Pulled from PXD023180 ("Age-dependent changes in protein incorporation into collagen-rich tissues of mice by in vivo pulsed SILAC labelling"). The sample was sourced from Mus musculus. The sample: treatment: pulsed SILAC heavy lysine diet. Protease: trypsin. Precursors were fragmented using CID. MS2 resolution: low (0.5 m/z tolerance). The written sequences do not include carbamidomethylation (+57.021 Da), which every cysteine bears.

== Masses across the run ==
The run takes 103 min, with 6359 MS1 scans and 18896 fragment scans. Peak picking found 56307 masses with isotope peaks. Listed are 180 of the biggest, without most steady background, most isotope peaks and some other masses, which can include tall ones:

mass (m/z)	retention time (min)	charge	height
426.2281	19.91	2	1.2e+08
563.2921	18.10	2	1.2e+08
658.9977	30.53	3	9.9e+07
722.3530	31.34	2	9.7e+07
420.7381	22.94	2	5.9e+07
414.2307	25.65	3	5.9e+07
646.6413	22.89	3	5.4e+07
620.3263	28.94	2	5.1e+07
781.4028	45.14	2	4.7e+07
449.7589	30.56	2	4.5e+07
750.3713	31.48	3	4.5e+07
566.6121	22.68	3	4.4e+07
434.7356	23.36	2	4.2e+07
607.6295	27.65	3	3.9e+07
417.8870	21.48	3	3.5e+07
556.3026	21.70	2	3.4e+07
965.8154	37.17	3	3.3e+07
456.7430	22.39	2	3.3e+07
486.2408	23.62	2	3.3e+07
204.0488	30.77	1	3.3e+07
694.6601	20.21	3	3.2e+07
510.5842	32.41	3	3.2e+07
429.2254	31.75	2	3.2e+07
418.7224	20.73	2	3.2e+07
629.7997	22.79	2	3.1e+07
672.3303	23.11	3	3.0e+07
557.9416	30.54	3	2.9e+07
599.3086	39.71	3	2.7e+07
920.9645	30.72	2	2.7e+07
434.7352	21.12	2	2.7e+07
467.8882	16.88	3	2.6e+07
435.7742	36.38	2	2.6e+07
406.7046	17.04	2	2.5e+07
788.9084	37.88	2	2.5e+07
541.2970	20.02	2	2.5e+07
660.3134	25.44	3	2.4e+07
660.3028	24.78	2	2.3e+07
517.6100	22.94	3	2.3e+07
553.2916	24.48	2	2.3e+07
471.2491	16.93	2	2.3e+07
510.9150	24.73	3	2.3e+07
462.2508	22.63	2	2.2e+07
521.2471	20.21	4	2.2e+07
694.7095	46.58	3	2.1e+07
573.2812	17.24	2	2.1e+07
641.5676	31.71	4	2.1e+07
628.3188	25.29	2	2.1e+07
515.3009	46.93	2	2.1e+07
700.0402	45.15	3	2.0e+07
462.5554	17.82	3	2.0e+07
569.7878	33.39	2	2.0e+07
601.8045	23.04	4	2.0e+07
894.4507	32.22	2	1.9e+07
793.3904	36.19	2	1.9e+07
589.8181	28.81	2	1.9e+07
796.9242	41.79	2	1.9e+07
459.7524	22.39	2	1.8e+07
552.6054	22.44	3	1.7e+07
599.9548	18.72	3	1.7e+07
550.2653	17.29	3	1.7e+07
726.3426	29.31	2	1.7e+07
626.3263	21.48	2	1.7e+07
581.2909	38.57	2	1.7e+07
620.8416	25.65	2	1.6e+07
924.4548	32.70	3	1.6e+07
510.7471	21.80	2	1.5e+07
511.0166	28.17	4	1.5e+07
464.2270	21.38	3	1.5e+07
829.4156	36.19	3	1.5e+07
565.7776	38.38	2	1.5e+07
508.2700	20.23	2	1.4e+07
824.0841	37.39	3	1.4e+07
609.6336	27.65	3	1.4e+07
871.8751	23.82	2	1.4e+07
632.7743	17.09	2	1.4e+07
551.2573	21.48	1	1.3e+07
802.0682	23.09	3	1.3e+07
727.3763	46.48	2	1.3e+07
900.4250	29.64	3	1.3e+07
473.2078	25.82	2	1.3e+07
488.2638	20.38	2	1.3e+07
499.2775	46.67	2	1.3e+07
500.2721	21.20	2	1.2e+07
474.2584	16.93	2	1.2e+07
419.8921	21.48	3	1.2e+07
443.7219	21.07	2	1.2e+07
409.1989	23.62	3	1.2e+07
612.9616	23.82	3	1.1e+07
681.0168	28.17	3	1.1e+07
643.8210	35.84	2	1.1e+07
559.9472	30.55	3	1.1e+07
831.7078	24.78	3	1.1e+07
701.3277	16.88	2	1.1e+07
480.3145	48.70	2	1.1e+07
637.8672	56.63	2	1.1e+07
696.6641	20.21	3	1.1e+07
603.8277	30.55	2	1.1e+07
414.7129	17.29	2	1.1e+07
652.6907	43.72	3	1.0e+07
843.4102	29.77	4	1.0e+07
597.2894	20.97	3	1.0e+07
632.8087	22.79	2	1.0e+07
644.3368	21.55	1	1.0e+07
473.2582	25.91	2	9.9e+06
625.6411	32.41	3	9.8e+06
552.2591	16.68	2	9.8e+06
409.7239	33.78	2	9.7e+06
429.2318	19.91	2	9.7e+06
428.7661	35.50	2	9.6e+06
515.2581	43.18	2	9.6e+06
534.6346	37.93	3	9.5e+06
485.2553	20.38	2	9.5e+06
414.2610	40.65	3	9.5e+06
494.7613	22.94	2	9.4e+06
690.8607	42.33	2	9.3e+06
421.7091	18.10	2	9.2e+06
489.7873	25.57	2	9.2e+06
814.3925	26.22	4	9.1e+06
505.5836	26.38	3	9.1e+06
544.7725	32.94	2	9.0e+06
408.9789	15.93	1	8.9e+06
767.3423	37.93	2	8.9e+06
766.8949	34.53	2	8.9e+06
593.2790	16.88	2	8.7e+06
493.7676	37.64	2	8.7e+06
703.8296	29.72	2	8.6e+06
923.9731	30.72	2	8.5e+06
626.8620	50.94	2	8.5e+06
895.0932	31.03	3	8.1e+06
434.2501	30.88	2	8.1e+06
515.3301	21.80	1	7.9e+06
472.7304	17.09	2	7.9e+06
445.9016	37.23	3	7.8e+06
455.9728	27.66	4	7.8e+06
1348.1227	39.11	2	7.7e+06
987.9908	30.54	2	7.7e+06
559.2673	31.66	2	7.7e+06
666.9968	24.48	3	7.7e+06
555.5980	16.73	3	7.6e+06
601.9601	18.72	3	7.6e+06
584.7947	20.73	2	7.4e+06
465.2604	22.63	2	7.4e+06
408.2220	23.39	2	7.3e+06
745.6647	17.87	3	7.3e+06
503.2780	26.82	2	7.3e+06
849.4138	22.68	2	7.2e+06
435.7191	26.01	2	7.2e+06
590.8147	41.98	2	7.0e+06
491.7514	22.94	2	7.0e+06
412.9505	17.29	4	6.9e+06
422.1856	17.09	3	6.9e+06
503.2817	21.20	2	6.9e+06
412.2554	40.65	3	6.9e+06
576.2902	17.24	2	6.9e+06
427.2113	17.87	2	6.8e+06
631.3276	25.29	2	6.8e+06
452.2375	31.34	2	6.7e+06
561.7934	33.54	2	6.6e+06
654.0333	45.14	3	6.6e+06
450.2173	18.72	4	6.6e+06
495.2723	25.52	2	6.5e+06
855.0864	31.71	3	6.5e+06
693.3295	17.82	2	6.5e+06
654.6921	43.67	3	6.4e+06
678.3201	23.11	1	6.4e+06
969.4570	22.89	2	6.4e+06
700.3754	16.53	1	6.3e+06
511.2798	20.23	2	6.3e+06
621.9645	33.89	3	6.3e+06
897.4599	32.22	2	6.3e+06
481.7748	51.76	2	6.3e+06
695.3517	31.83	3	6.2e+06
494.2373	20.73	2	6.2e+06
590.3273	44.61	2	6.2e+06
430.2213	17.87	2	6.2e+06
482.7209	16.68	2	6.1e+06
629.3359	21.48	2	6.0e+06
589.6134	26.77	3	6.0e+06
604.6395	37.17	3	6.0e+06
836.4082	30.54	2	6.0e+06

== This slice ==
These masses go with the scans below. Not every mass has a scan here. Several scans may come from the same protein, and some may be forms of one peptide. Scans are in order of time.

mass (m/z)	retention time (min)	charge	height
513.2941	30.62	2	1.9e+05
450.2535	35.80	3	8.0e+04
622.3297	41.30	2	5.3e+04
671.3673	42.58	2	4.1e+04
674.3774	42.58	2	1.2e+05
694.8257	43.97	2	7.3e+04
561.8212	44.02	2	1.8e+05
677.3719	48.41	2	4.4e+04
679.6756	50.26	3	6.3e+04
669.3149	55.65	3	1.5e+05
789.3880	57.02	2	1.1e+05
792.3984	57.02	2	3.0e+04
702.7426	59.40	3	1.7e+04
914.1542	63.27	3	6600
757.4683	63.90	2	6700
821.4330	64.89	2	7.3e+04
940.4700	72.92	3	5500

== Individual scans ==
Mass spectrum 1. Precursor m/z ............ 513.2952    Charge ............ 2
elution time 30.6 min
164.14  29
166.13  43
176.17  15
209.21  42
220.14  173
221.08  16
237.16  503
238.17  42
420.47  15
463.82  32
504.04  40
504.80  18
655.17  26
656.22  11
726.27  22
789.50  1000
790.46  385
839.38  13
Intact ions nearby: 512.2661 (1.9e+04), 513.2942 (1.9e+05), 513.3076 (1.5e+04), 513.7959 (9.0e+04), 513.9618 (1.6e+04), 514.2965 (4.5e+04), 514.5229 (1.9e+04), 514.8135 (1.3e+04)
Rank 1: VHPISTMIK
Posterior probability: 90%
Also possible: none close
Protein: L-lactate dehydrogenase A chain (Ldha, P06151)
Assigned peaks:
209.21: a2
220.14: b2-NH3
237.16: b2
463.82: y8 2+
789.50: y7
790.46: y7 iso1

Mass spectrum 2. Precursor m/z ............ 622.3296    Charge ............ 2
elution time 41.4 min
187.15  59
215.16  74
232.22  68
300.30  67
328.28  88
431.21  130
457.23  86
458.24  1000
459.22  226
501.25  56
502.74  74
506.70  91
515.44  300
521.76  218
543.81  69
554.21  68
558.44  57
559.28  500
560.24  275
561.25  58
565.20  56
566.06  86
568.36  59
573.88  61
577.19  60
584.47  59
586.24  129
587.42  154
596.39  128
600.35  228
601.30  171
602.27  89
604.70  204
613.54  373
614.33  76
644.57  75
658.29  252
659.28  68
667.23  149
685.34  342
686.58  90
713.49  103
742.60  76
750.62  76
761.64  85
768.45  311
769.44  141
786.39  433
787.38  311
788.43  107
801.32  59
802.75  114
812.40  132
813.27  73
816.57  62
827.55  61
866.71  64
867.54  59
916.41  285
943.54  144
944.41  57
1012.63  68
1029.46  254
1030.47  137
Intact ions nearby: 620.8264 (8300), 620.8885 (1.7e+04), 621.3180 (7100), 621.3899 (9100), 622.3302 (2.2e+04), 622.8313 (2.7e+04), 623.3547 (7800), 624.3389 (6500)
Rank 1: TIIEEVTPEGR
Posterior probability: 99%
Also possible: none close
Protein: Keratin 10 (Krt10, A0A1B0GSR7) (or a close relative)
Assigned peaks:
187.15: a2
215.16: b2
232.22: y2
300.30: a3
328.28: b3
457.23: b4
458.24: y4
459.22: y4 iso1
515.44: y9 2+
559.28: y5
568.36: b5-H2O
586.24: b5
613.54: p-H2O 2+
658.29: y6
659.28: y6 iso1
685.34: b6
768.45: b7-H2O
769.44: b7-H2O iso1
786.39: b7
787.38: y7
788.43: y7 iso1
916.41: y8
1012.63: b9
1029.46: y9
1030.47: y9 iso1

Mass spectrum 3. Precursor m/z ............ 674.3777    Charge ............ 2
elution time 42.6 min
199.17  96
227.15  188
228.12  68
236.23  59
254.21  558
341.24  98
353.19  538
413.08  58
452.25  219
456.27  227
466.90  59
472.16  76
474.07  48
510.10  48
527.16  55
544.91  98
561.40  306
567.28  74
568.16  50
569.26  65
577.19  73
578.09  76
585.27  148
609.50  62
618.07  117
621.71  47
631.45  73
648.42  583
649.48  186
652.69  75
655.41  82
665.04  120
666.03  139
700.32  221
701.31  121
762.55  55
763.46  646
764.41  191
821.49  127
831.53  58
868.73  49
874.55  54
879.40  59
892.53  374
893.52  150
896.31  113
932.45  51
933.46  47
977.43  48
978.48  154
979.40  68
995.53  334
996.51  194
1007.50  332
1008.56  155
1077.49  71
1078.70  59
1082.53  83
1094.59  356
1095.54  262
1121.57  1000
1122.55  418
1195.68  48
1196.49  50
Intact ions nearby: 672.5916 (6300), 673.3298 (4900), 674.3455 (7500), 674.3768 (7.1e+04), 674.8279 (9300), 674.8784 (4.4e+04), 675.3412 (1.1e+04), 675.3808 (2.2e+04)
Rank 1: LLNDEDPVVVTK(+6)
Posterior probability: 99%
Also possible: none close
Protein: Junction plakoglobin (Jup, Q02257)
Assigned peaks:
199.17: a2
227.15: b2
236.23: y2-H2O
254.21: y2
341.24: b3
353.19: y3
452.25: y4
456.27: b4
561.40: y10 2+
567.28: b5-H2O
585.27: b5
618.07: y11 2+
631.45: y6-NH3
648.42: y6
649.48: y6 iso1
700.32: b6
701.31: b6 iso1
763.46: y7
764.41: y7 iso1
874.55: y8-H2O
879.40: b8-NH3
892.53: y8
893.52: y8 iso1
896.31: b8
977.43: b9-H2O
978.48: b9-NH3
979.40: b9-NH3 iso1
995.53: b9
996.51: b9 iso1
1007.50: y9
1008.56: y9 iso1
1077.49: b10-NH3
1094.59: b10
1095.54: b10 iso1
1121.57: y10
1122.55: y10 iso1
1195.68: b11

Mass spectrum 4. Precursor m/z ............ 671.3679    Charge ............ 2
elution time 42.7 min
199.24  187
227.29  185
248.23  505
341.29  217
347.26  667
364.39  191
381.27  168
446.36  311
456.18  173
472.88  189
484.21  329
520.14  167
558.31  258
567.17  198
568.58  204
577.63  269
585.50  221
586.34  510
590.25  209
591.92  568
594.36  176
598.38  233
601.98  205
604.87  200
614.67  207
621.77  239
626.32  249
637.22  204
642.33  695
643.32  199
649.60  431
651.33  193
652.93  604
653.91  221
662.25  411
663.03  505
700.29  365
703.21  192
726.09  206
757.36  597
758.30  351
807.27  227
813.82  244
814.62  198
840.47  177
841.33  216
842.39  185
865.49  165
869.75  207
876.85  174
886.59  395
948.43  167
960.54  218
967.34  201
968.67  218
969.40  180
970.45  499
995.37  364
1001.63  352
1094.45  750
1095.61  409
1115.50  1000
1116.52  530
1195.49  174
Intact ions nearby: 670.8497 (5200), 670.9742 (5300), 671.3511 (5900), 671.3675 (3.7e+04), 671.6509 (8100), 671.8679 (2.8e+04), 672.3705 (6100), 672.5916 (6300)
Relative to scan 3, this peptide measures about 6.02 Da lighter. Shared peaks include scan 3's b2, b3, b4, b5, b6, b9, b10 and b11. Shifted by that mass: that scan's y2 to 248.23, y3 to 347.26, y4 to 446.36, y6 to 642.33, y7 to 757.36.
Rank 1: LLNDEDPVVVTK
Posterior probability: 99%
Also possible: none close
Protein: Junction plakoglobin (Jup, Q02257)
Assigned peaks:
199.24: a2
227.29: b2
248.23: y2
341.29: b3
347.26: y3
446.36: y4
456.18: b4
558.31: y10 2+
567.17: b5-H2O
585.50: b5
642.33: y6
643.32: y6 iso1
662.25: p-H2O 2+
700.29: b6
757.36: y7
758.30: y7 iso1
886.59: y8
995.37: b9
1001.63: y9
1094.45: b10
1095.61: b10 iso1
1115.50: y10
1116.52: y10 iso1
1195.49: b11

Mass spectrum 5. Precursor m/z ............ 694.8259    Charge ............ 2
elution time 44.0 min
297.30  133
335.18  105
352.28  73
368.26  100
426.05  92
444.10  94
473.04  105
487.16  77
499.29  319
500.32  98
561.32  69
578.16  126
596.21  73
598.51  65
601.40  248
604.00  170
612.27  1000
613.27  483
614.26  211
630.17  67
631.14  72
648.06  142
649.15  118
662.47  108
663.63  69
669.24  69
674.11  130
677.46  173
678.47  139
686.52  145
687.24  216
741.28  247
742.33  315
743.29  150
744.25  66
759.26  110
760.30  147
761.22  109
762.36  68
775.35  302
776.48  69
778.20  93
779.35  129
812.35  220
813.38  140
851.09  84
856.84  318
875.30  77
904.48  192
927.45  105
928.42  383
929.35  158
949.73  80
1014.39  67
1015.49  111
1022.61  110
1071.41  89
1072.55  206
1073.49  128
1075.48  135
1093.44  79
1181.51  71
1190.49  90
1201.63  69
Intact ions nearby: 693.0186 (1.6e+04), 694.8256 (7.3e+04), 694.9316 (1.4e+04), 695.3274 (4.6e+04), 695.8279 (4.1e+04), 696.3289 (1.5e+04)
Rank 1: TSEGSWEPFASGK(+6)
Posterior probability: 99%
Also possible: none close
Protein: Transthyretin (Ttr, P07309)
Assigned peaks:
297.30: y3
368.26: y4
444.10: b5-H2O
612.27: y6
613.27: y6 iso1
630.17: b6-H2O
631.14: b6-NH3
648.06: b6
741.28: y7
759.26: b7-H2O
927.45: y8
1014.39: y9
1071.41: y10

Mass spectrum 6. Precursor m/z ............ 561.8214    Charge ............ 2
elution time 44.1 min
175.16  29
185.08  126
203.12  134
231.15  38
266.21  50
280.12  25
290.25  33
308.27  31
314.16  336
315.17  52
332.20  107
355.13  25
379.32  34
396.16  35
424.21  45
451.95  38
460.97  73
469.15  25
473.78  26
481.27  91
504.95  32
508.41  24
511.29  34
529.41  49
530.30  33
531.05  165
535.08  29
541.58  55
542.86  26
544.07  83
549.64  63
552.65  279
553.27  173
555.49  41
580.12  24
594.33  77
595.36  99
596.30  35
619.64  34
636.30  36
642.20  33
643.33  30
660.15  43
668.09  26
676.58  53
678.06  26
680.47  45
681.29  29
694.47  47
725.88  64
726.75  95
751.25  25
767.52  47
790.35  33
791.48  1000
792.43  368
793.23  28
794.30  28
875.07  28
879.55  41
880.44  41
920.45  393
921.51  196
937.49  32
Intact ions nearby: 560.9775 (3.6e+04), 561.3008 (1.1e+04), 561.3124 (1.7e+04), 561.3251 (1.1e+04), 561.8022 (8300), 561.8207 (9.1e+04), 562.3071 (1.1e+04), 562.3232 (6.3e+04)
Rank 1: TTEPVSELLK(+6)
Posterior probability: 99%
Also possible: none close
Protein: Cathepsin D (Ctsd, P18242)
Assigned peaks:
175.16: a2
185.08: b2-H2O
203.12: b2
266.21: y2
314.16: b3-H2O
332.20: b3
379.32: y3
508.41: y4
552.65: p-H2O 2+
595.36: y5
596.30: y5 iso1
694.47: y6
791.48: y7
792.43: y7 iso1
920.45: y8
921.51: y8 iso1

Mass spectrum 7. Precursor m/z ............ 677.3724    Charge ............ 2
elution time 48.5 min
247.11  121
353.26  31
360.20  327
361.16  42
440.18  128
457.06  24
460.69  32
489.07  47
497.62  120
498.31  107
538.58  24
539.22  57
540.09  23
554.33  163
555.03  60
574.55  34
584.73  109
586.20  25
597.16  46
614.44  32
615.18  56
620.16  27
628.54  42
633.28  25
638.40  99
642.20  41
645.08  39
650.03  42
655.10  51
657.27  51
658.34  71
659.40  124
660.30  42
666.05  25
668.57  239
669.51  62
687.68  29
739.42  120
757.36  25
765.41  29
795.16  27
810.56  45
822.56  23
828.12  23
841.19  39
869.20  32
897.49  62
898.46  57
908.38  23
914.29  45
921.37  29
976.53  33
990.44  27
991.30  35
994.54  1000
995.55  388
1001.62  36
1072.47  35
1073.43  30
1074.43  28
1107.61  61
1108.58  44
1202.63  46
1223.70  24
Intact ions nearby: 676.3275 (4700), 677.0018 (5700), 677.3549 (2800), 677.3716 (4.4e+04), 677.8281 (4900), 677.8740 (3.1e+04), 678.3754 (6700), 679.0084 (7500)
Rank 1: MDLPSATVVSTVK(+6)
Posterior probability: 99%
Also possible: none close
Protein: Keratin, type II cytoskeletal 80 (Krt80, Q0VBK2) (or a close relative)
Assigned peaks:
247.11: b2
353.26: y3
360.20: b3
361.16: b3 iso1
440.18: y4
497.62: y10 2+
539.22: y5
540.09: y5 iso1
554.33: y11 2+
597.16: b6-H2O
615.18: b6
638.40: y6
668.57: p-H2O 2+
739.42: y7
810.56: y8
897.49: y9
976.53: y10-H2O
994.54: y10
995.55: y10 iso1
1107.61: y11
1108.58: y11 iso1

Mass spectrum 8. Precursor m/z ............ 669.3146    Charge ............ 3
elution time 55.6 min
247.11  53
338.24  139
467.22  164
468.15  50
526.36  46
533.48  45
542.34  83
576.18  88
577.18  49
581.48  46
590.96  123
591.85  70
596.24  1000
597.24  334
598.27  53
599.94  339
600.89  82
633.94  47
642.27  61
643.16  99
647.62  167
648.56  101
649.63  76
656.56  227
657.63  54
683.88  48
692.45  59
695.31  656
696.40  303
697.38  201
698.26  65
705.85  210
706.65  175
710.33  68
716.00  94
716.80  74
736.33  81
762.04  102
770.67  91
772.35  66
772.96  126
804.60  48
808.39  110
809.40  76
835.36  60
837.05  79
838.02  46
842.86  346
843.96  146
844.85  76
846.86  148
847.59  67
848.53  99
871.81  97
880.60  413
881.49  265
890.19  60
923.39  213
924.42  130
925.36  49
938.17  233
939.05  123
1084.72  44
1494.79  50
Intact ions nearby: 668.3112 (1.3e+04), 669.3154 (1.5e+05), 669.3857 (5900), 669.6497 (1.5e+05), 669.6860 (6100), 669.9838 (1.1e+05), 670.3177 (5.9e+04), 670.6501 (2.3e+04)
Rank 1: QSATFSVSDQMAVDAWEK(+6)
Posterior probability: 60%
Also possible: another sequence or form (prob. 40%)
Protein: NOC2 like nucleolar associated transcriptional repressor (Noc2l, J3QK52), if the peptide is right
Assigned peaks:
526.36: b10 2+
533.48: y9-H2O 2+
542.34: y9 2+
590.96: y10-H2O 2+
599.94: y10 2+
643.16: y11 2+
683.88: y12-H2O 2+
736.33: y13 2+ or y6-NH3
808.39: b8
923.39: b9
924.42: b9 iso1

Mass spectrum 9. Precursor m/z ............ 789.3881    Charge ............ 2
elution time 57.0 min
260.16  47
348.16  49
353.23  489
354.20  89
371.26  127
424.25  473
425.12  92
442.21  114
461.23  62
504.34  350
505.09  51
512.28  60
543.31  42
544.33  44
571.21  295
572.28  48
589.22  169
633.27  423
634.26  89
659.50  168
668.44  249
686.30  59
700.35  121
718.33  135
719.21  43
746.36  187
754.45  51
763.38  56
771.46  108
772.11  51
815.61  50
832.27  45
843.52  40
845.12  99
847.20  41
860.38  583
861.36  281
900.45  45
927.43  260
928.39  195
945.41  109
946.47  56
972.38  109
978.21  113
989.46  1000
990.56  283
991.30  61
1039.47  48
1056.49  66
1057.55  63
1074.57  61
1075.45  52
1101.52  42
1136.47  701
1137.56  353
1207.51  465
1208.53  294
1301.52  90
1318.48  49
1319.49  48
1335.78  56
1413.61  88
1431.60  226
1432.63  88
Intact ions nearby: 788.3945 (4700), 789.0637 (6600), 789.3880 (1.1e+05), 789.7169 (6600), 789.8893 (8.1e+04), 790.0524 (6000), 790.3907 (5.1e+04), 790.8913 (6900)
Rank 1: ELQAFENIEDEIK
Posterior probability: 99%
Also possible: none close
Protein: Calsequestrin-1 (Casq1, O09165)
Assigned peaks:
260.16: y2
353.23: b3-H2O
371.26: b3 or y3-H2O
424.25: b4-H2O
442.21: b4
504.34: y4
571.21: b5-H2O
589.22: b5
633.27: y5
634.26: y5 iso1
659.50: y11-H2O 2+
668.44: y11 2+
700.35: b6-H2O
718.33: b6
719.21: b6 iso1
746.36: y6
832.27: b7
843.52: y7-NH3
860.38: y7
861.36: y7 iso1
927.43: b8-H2O
945.41: b8
946.47: b8 iso1
972.38: y8-NH3
989.46: y8
990.56: y8 iso1
1056.49: b9-H2O
1074.57: b9
1075.45: b9 iso1
1136.47: y9
1137.56: y9 iso1
1207.51: y10
1208.53: y10 iso1
1301.52: b11-NH3
1413.61: b12-H2O
1431.60: b12
1432.63: b12 iso1

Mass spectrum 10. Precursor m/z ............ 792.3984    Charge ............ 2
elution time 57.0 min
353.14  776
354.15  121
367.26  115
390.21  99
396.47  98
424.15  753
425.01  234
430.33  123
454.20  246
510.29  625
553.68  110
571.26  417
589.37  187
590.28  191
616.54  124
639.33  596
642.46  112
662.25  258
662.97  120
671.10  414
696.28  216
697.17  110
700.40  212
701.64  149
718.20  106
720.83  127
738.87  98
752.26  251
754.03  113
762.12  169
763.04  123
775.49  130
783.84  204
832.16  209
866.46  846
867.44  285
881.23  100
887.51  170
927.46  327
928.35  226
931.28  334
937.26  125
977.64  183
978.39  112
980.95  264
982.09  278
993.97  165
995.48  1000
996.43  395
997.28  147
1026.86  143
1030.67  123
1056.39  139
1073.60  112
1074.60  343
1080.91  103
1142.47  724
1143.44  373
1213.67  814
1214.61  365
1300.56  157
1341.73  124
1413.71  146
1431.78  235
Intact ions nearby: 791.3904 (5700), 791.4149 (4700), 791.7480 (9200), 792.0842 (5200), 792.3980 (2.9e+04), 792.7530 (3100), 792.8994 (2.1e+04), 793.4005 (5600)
Compared with scan 9, this peptide measures about 6.02 Da heavier. Shared peaks include scan 9's b5, b6, b9 and b12. Shifted by that mass: scan 9's y4 to 510.29, y5 to 639.33, y6 to 752.26, y7 to 866.46, y8 to 995.48.
Rank 1: ELQAFENIEDEIK(+6)
Posterior probability: 99%
Also possible: none close
Protein: Calsequestrin-1 (Casq1, O09165)
Assigned peaks:
353.14: b3-H2O
424.15: b4-H2O
425.01: b4-H2O iso1
510.29: y4
571.26: b5-H2O
589.37: b5
639.33: y5
700.40: b6-H2O
718.20: b6
752.26: y6
866.46: y7
867.44: y7 iso1
927.46: b8-H2O
928.35: b8-H2O iso1
978.39: y8-NH3
995.48: y8
996.43: y8 iso1
1056.39: b9-H2O
1074.60: b9
1142.47: y9
1143.44: y9 iso1
1213.67: y10
1214.61: y10 iso1
1300.56: b11-H2O
1341.73: y11
1413.71: b12-H2O
1431.78: b12

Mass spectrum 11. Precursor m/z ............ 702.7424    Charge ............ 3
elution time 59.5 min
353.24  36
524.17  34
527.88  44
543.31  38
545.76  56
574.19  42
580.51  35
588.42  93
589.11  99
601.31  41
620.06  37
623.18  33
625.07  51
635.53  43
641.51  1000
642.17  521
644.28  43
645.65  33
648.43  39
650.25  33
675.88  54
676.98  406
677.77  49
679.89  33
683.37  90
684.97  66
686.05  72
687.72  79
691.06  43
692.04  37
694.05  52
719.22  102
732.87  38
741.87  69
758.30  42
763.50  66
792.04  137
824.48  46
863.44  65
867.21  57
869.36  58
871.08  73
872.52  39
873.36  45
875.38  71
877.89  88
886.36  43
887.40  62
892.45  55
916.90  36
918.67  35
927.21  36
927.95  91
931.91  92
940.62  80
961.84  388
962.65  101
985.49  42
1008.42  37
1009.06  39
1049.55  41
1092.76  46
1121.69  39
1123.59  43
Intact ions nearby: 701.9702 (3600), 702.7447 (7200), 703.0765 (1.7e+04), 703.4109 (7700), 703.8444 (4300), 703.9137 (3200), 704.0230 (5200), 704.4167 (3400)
Relative to scan 3, the neutral mass is about 758.46 Da heavier. The peaks in common include scan 3's y3, y6, y7, y8 and y10. Moved by the same mass: scan 3's b2 to 985.49 (b9 here).
Rank 1: ALPELTK(+6)LLNDEDPVVVTK(+6)
Posterior probability: 99%
Also possible: none close
Protein: Junction plakoglobin (Jup, Q02257)
Assigned peaks:
353.24: y3
524.17: b5
641.51: y17 3+
648.43: y6
763.50: y7
792.04: y14 2+
872.52: b8
877.89: b16 2+
892.45: y8
961.84: y17 2+
985.49: b9
1121.69: y10

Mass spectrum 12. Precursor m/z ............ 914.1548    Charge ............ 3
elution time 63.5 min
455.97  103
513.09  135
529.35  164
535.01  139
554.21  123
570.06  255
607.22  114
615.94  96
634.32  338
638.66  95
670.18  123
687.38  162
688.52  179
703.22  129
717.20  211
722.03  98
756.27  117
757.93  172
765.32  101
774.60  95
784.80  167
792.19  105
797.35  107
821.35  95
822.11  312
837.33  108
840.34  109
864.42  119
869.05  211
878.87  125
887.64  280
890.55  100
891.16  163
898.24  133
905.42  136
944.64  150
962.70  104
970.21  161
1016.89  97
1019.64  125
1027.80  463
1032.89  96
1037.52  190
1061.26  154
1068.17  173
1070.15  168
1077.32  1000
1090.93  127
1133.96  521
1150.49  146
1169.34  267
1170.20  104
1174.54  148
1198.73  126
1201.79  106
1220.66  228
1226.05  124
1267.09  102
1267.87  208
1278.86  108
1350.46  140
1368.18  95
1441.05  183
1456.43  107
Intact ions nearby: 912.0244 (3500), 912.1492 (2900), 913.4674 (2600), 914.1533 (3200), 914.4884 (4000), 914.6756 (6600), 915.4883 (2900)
Rank 1: GGCEAIVDTGTSLLVGPVEEVK(+6)ELQK(+6)
Posterior probability: 90%
Also possible: none close
Protein: Cathepsin D (Ctsd, P18242)
Assigned peaks:
634.32: y11 2+
687.38: b7
797.35: y14 2+
891.16: y16 2+
970.21: y18 2+
1027.80: y19 2+
1077.32: y20 2+
1133.96: y21 2+
1169.34: y22 2+
1174.54: b23 2+
1267.87: y11

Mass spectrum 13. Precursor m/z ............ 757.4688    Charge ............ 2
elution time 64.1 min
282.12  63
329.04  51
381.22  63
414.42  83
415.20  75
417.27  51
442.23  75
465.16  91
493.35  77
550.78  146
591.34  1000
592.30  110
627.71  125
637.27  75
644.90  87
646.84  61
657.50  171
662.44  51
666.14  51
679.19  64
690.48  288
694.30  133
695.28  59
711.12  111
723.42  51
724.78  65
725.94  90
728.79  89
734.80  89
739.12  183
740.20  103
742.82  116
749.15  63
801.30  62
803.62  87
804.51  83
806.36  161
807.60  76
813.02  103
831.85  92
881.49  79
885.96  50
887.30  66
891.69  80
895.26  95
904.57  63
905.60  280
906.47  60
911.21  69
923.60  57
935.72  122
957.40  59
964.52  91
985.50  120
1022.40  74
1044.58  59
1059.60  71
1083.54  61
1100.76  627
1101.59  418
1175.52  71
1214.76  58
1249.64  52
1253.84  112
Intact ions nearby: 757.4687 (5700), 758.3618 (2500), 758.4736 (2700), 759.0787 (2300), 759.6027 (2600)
Rank 1: VTVNPSLLVPLDLK(+6)
Posterior probability: 99%
Also possible: none close
Protein: Keratin, type II cytoskeletal 80 (Krt80, Q0VBK2) (or a close relative)
Assigned peaks:
282.12: b3-H2O
381.22: y3
414.42: b4
550.78: y10 2+
591.34: y5
592.30: y5 iso1
657.50: y12 2+
690.48: y6
694.30: b7-NH3
695.28: b7-NH3 iso1
803.62: y7
806.36: b8-H2O
905.60: b9-H2O
923.60: b9
1100.76: y10
1101.59: y10 iso1
1214.76: y11

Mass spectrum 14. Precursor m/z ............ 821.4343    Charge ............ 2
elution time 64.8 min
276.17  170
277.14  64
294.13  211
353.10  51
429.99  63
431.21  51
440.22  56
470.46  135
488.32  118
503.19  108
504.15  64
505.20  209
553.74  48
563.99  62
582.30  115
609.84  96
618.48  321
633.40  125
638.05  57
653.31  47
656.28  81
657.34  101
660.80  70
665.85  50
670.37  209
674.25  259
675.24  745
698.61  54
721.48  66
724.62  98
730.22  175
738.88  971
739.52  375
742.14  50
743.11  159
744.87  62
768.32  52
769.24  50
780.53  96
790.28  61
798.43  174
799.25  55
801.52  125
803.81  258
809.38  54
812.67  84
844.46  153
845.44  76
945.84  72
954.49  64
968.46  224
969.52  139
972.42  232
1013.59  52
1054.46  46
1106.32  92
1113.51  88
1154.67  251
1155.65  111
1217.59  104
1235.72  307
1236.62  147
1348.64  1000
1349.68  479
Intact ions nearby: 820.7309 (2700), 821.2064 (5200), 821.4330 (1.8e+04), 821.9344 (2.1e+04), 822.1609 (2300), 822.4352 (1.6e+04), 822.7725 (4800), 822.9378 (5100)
Rank 1: SADTLWGIQK(+6)ELQF
Posterior probability: 99%
Also possible: none close
Protein: L-lactate dehydrogenase A chain (Ldha, P06151)
Assigned peaks:
276.17: y2-H2O
294.13: y2
488.32: b5
553.74: b10 2+
618.48: b11 2+
653.31: y5-NH3
656.28: b6-H2O
670.37: y5
674.25: b6
675.24: b12 2+
738.88: b13 2+
798.43: y6
799.25: y6 iso1
812.67: p-H2O 2+
844.46: b8
845.44: b8 iso1
954.49: b9-H2O
968.46: y8
969.52: y8 iso1
972.42: b9
1154.67: y9
1155.65: y9 iso1
1217.59: b11-H2O
1235.72: b11
1236.62: b11 iso1
1348.64: b12
1349.68: b12 iso1

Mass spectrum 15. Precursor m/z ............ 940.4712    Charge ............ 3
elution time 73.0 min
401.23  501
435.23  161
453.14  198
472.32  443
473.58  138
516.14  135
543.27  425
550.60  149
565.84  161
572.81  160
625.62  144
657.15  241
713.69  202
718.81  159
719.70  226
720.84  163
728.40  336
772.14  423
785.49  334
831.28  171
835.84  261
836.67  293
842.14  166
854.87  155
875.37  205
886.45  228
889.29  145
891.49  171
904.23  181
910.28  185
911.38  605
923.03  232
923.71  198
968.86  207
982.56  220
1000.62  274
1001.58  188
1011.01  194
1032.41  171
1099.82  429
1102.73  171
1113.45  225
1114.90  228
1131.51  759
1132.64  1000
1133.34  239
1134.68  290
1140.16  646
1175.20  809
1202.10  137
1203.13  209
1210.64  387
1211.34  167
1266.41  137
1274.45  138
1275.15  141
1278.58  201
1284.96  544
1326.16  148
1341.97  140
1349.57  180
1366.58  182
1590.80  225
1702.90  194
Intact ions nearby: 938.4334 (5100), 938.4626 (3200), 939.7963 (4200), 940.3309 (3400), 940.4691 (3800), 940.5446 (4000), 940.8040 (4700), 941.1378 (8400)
Rank 1: DGNNTQLSK(+6)TEFLSFMNTELAAFTK(+6)
Posterior probability: 90%
Also possible: none close
Protein: Protein S100-A11 (S100a11, P50543)
Assigned peaks:
401.23: y3 or b4
472.32: y4
543.27: y5
785.49: y7
886.45: y8
910.28: b16 2+
982.56: y9-H2O
1000.62: y9
1001.58: y9 iso1
1131.51: y10
1278.58: y11

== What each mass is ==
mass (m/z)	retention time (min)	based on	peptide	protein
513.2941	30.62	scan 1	VHPISTMIK	Ldha
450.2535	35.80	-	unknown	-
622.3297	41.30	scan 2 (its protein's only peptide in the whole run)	TIIEEVTPEGR	Krt10 (or a close relative) (rests on one peptide)
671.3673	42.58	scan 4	LLNDEDPVVVTK	Jup
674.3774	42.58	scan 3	LLNDEDPVVVTK(+6)	Jup
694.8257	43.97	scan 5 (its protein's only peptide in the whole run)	TSEGSWEPFASGK(+6)	Ttr (rests on one peptide)
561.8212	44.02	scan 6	TTEPVSELLK(+6)	Ctsd
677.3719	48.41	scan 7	MDLPSATVVSTVK(+6)	Krt80 (or a close relative)
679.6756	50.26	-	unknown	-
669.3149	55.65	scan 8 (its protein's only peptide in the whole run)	QSATFSVSDQMAVDAWEK(+6) (uncertain)	Noc2l, if the peptide is right (rests on one peptide)
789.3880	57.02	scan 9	ELQAFENIEDEIK	Casq1
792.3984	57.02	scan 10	ELQAFENIEDEIK(+6)	Casq1
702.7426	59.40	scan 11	ALPELTK(+6)LLNDEDPVVVTK(+6)	Jup
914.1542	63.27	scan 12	GGCEAIVDTGTSLLVGPVEEVK(+6)ELQK(+6)	Ctsd
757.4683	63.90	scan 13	VTVNPSLLVPLDLK(+6)	Krt80 (or a close relative)
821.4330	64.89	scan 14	SADTLWGIQK(+6)ELQF	Ldha
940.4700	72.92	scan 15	DGNNTQLSK(+6)TEFLSFMNTELAAFTK(+6)	S100a11

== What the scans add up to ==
- Scans 1 and 14: 2 peptides of L-lactate dehydrogenase A chain (Ldha, P06151). These scans cover residues 270-278 and 319-332 of its 332 residues.
- Scans 3, 4 and 11: 2 peptides of Junction plakoglobin (Jup, Q02257). These scans cover residues 143-161 of its 745 residues.
- Scans 6 and 12: 2 peptides of Cathepsin D (Ctsd, P18242). These scans cover residues 63-72 and 286-311 of its 410 residues.
- Scans 7 and 13: 2 peptides of Keratin, type II cytoskeletal 80 (Krt80, Q0VBK2). These scans cover residues 58-71 and 394-406 of its 452 residues.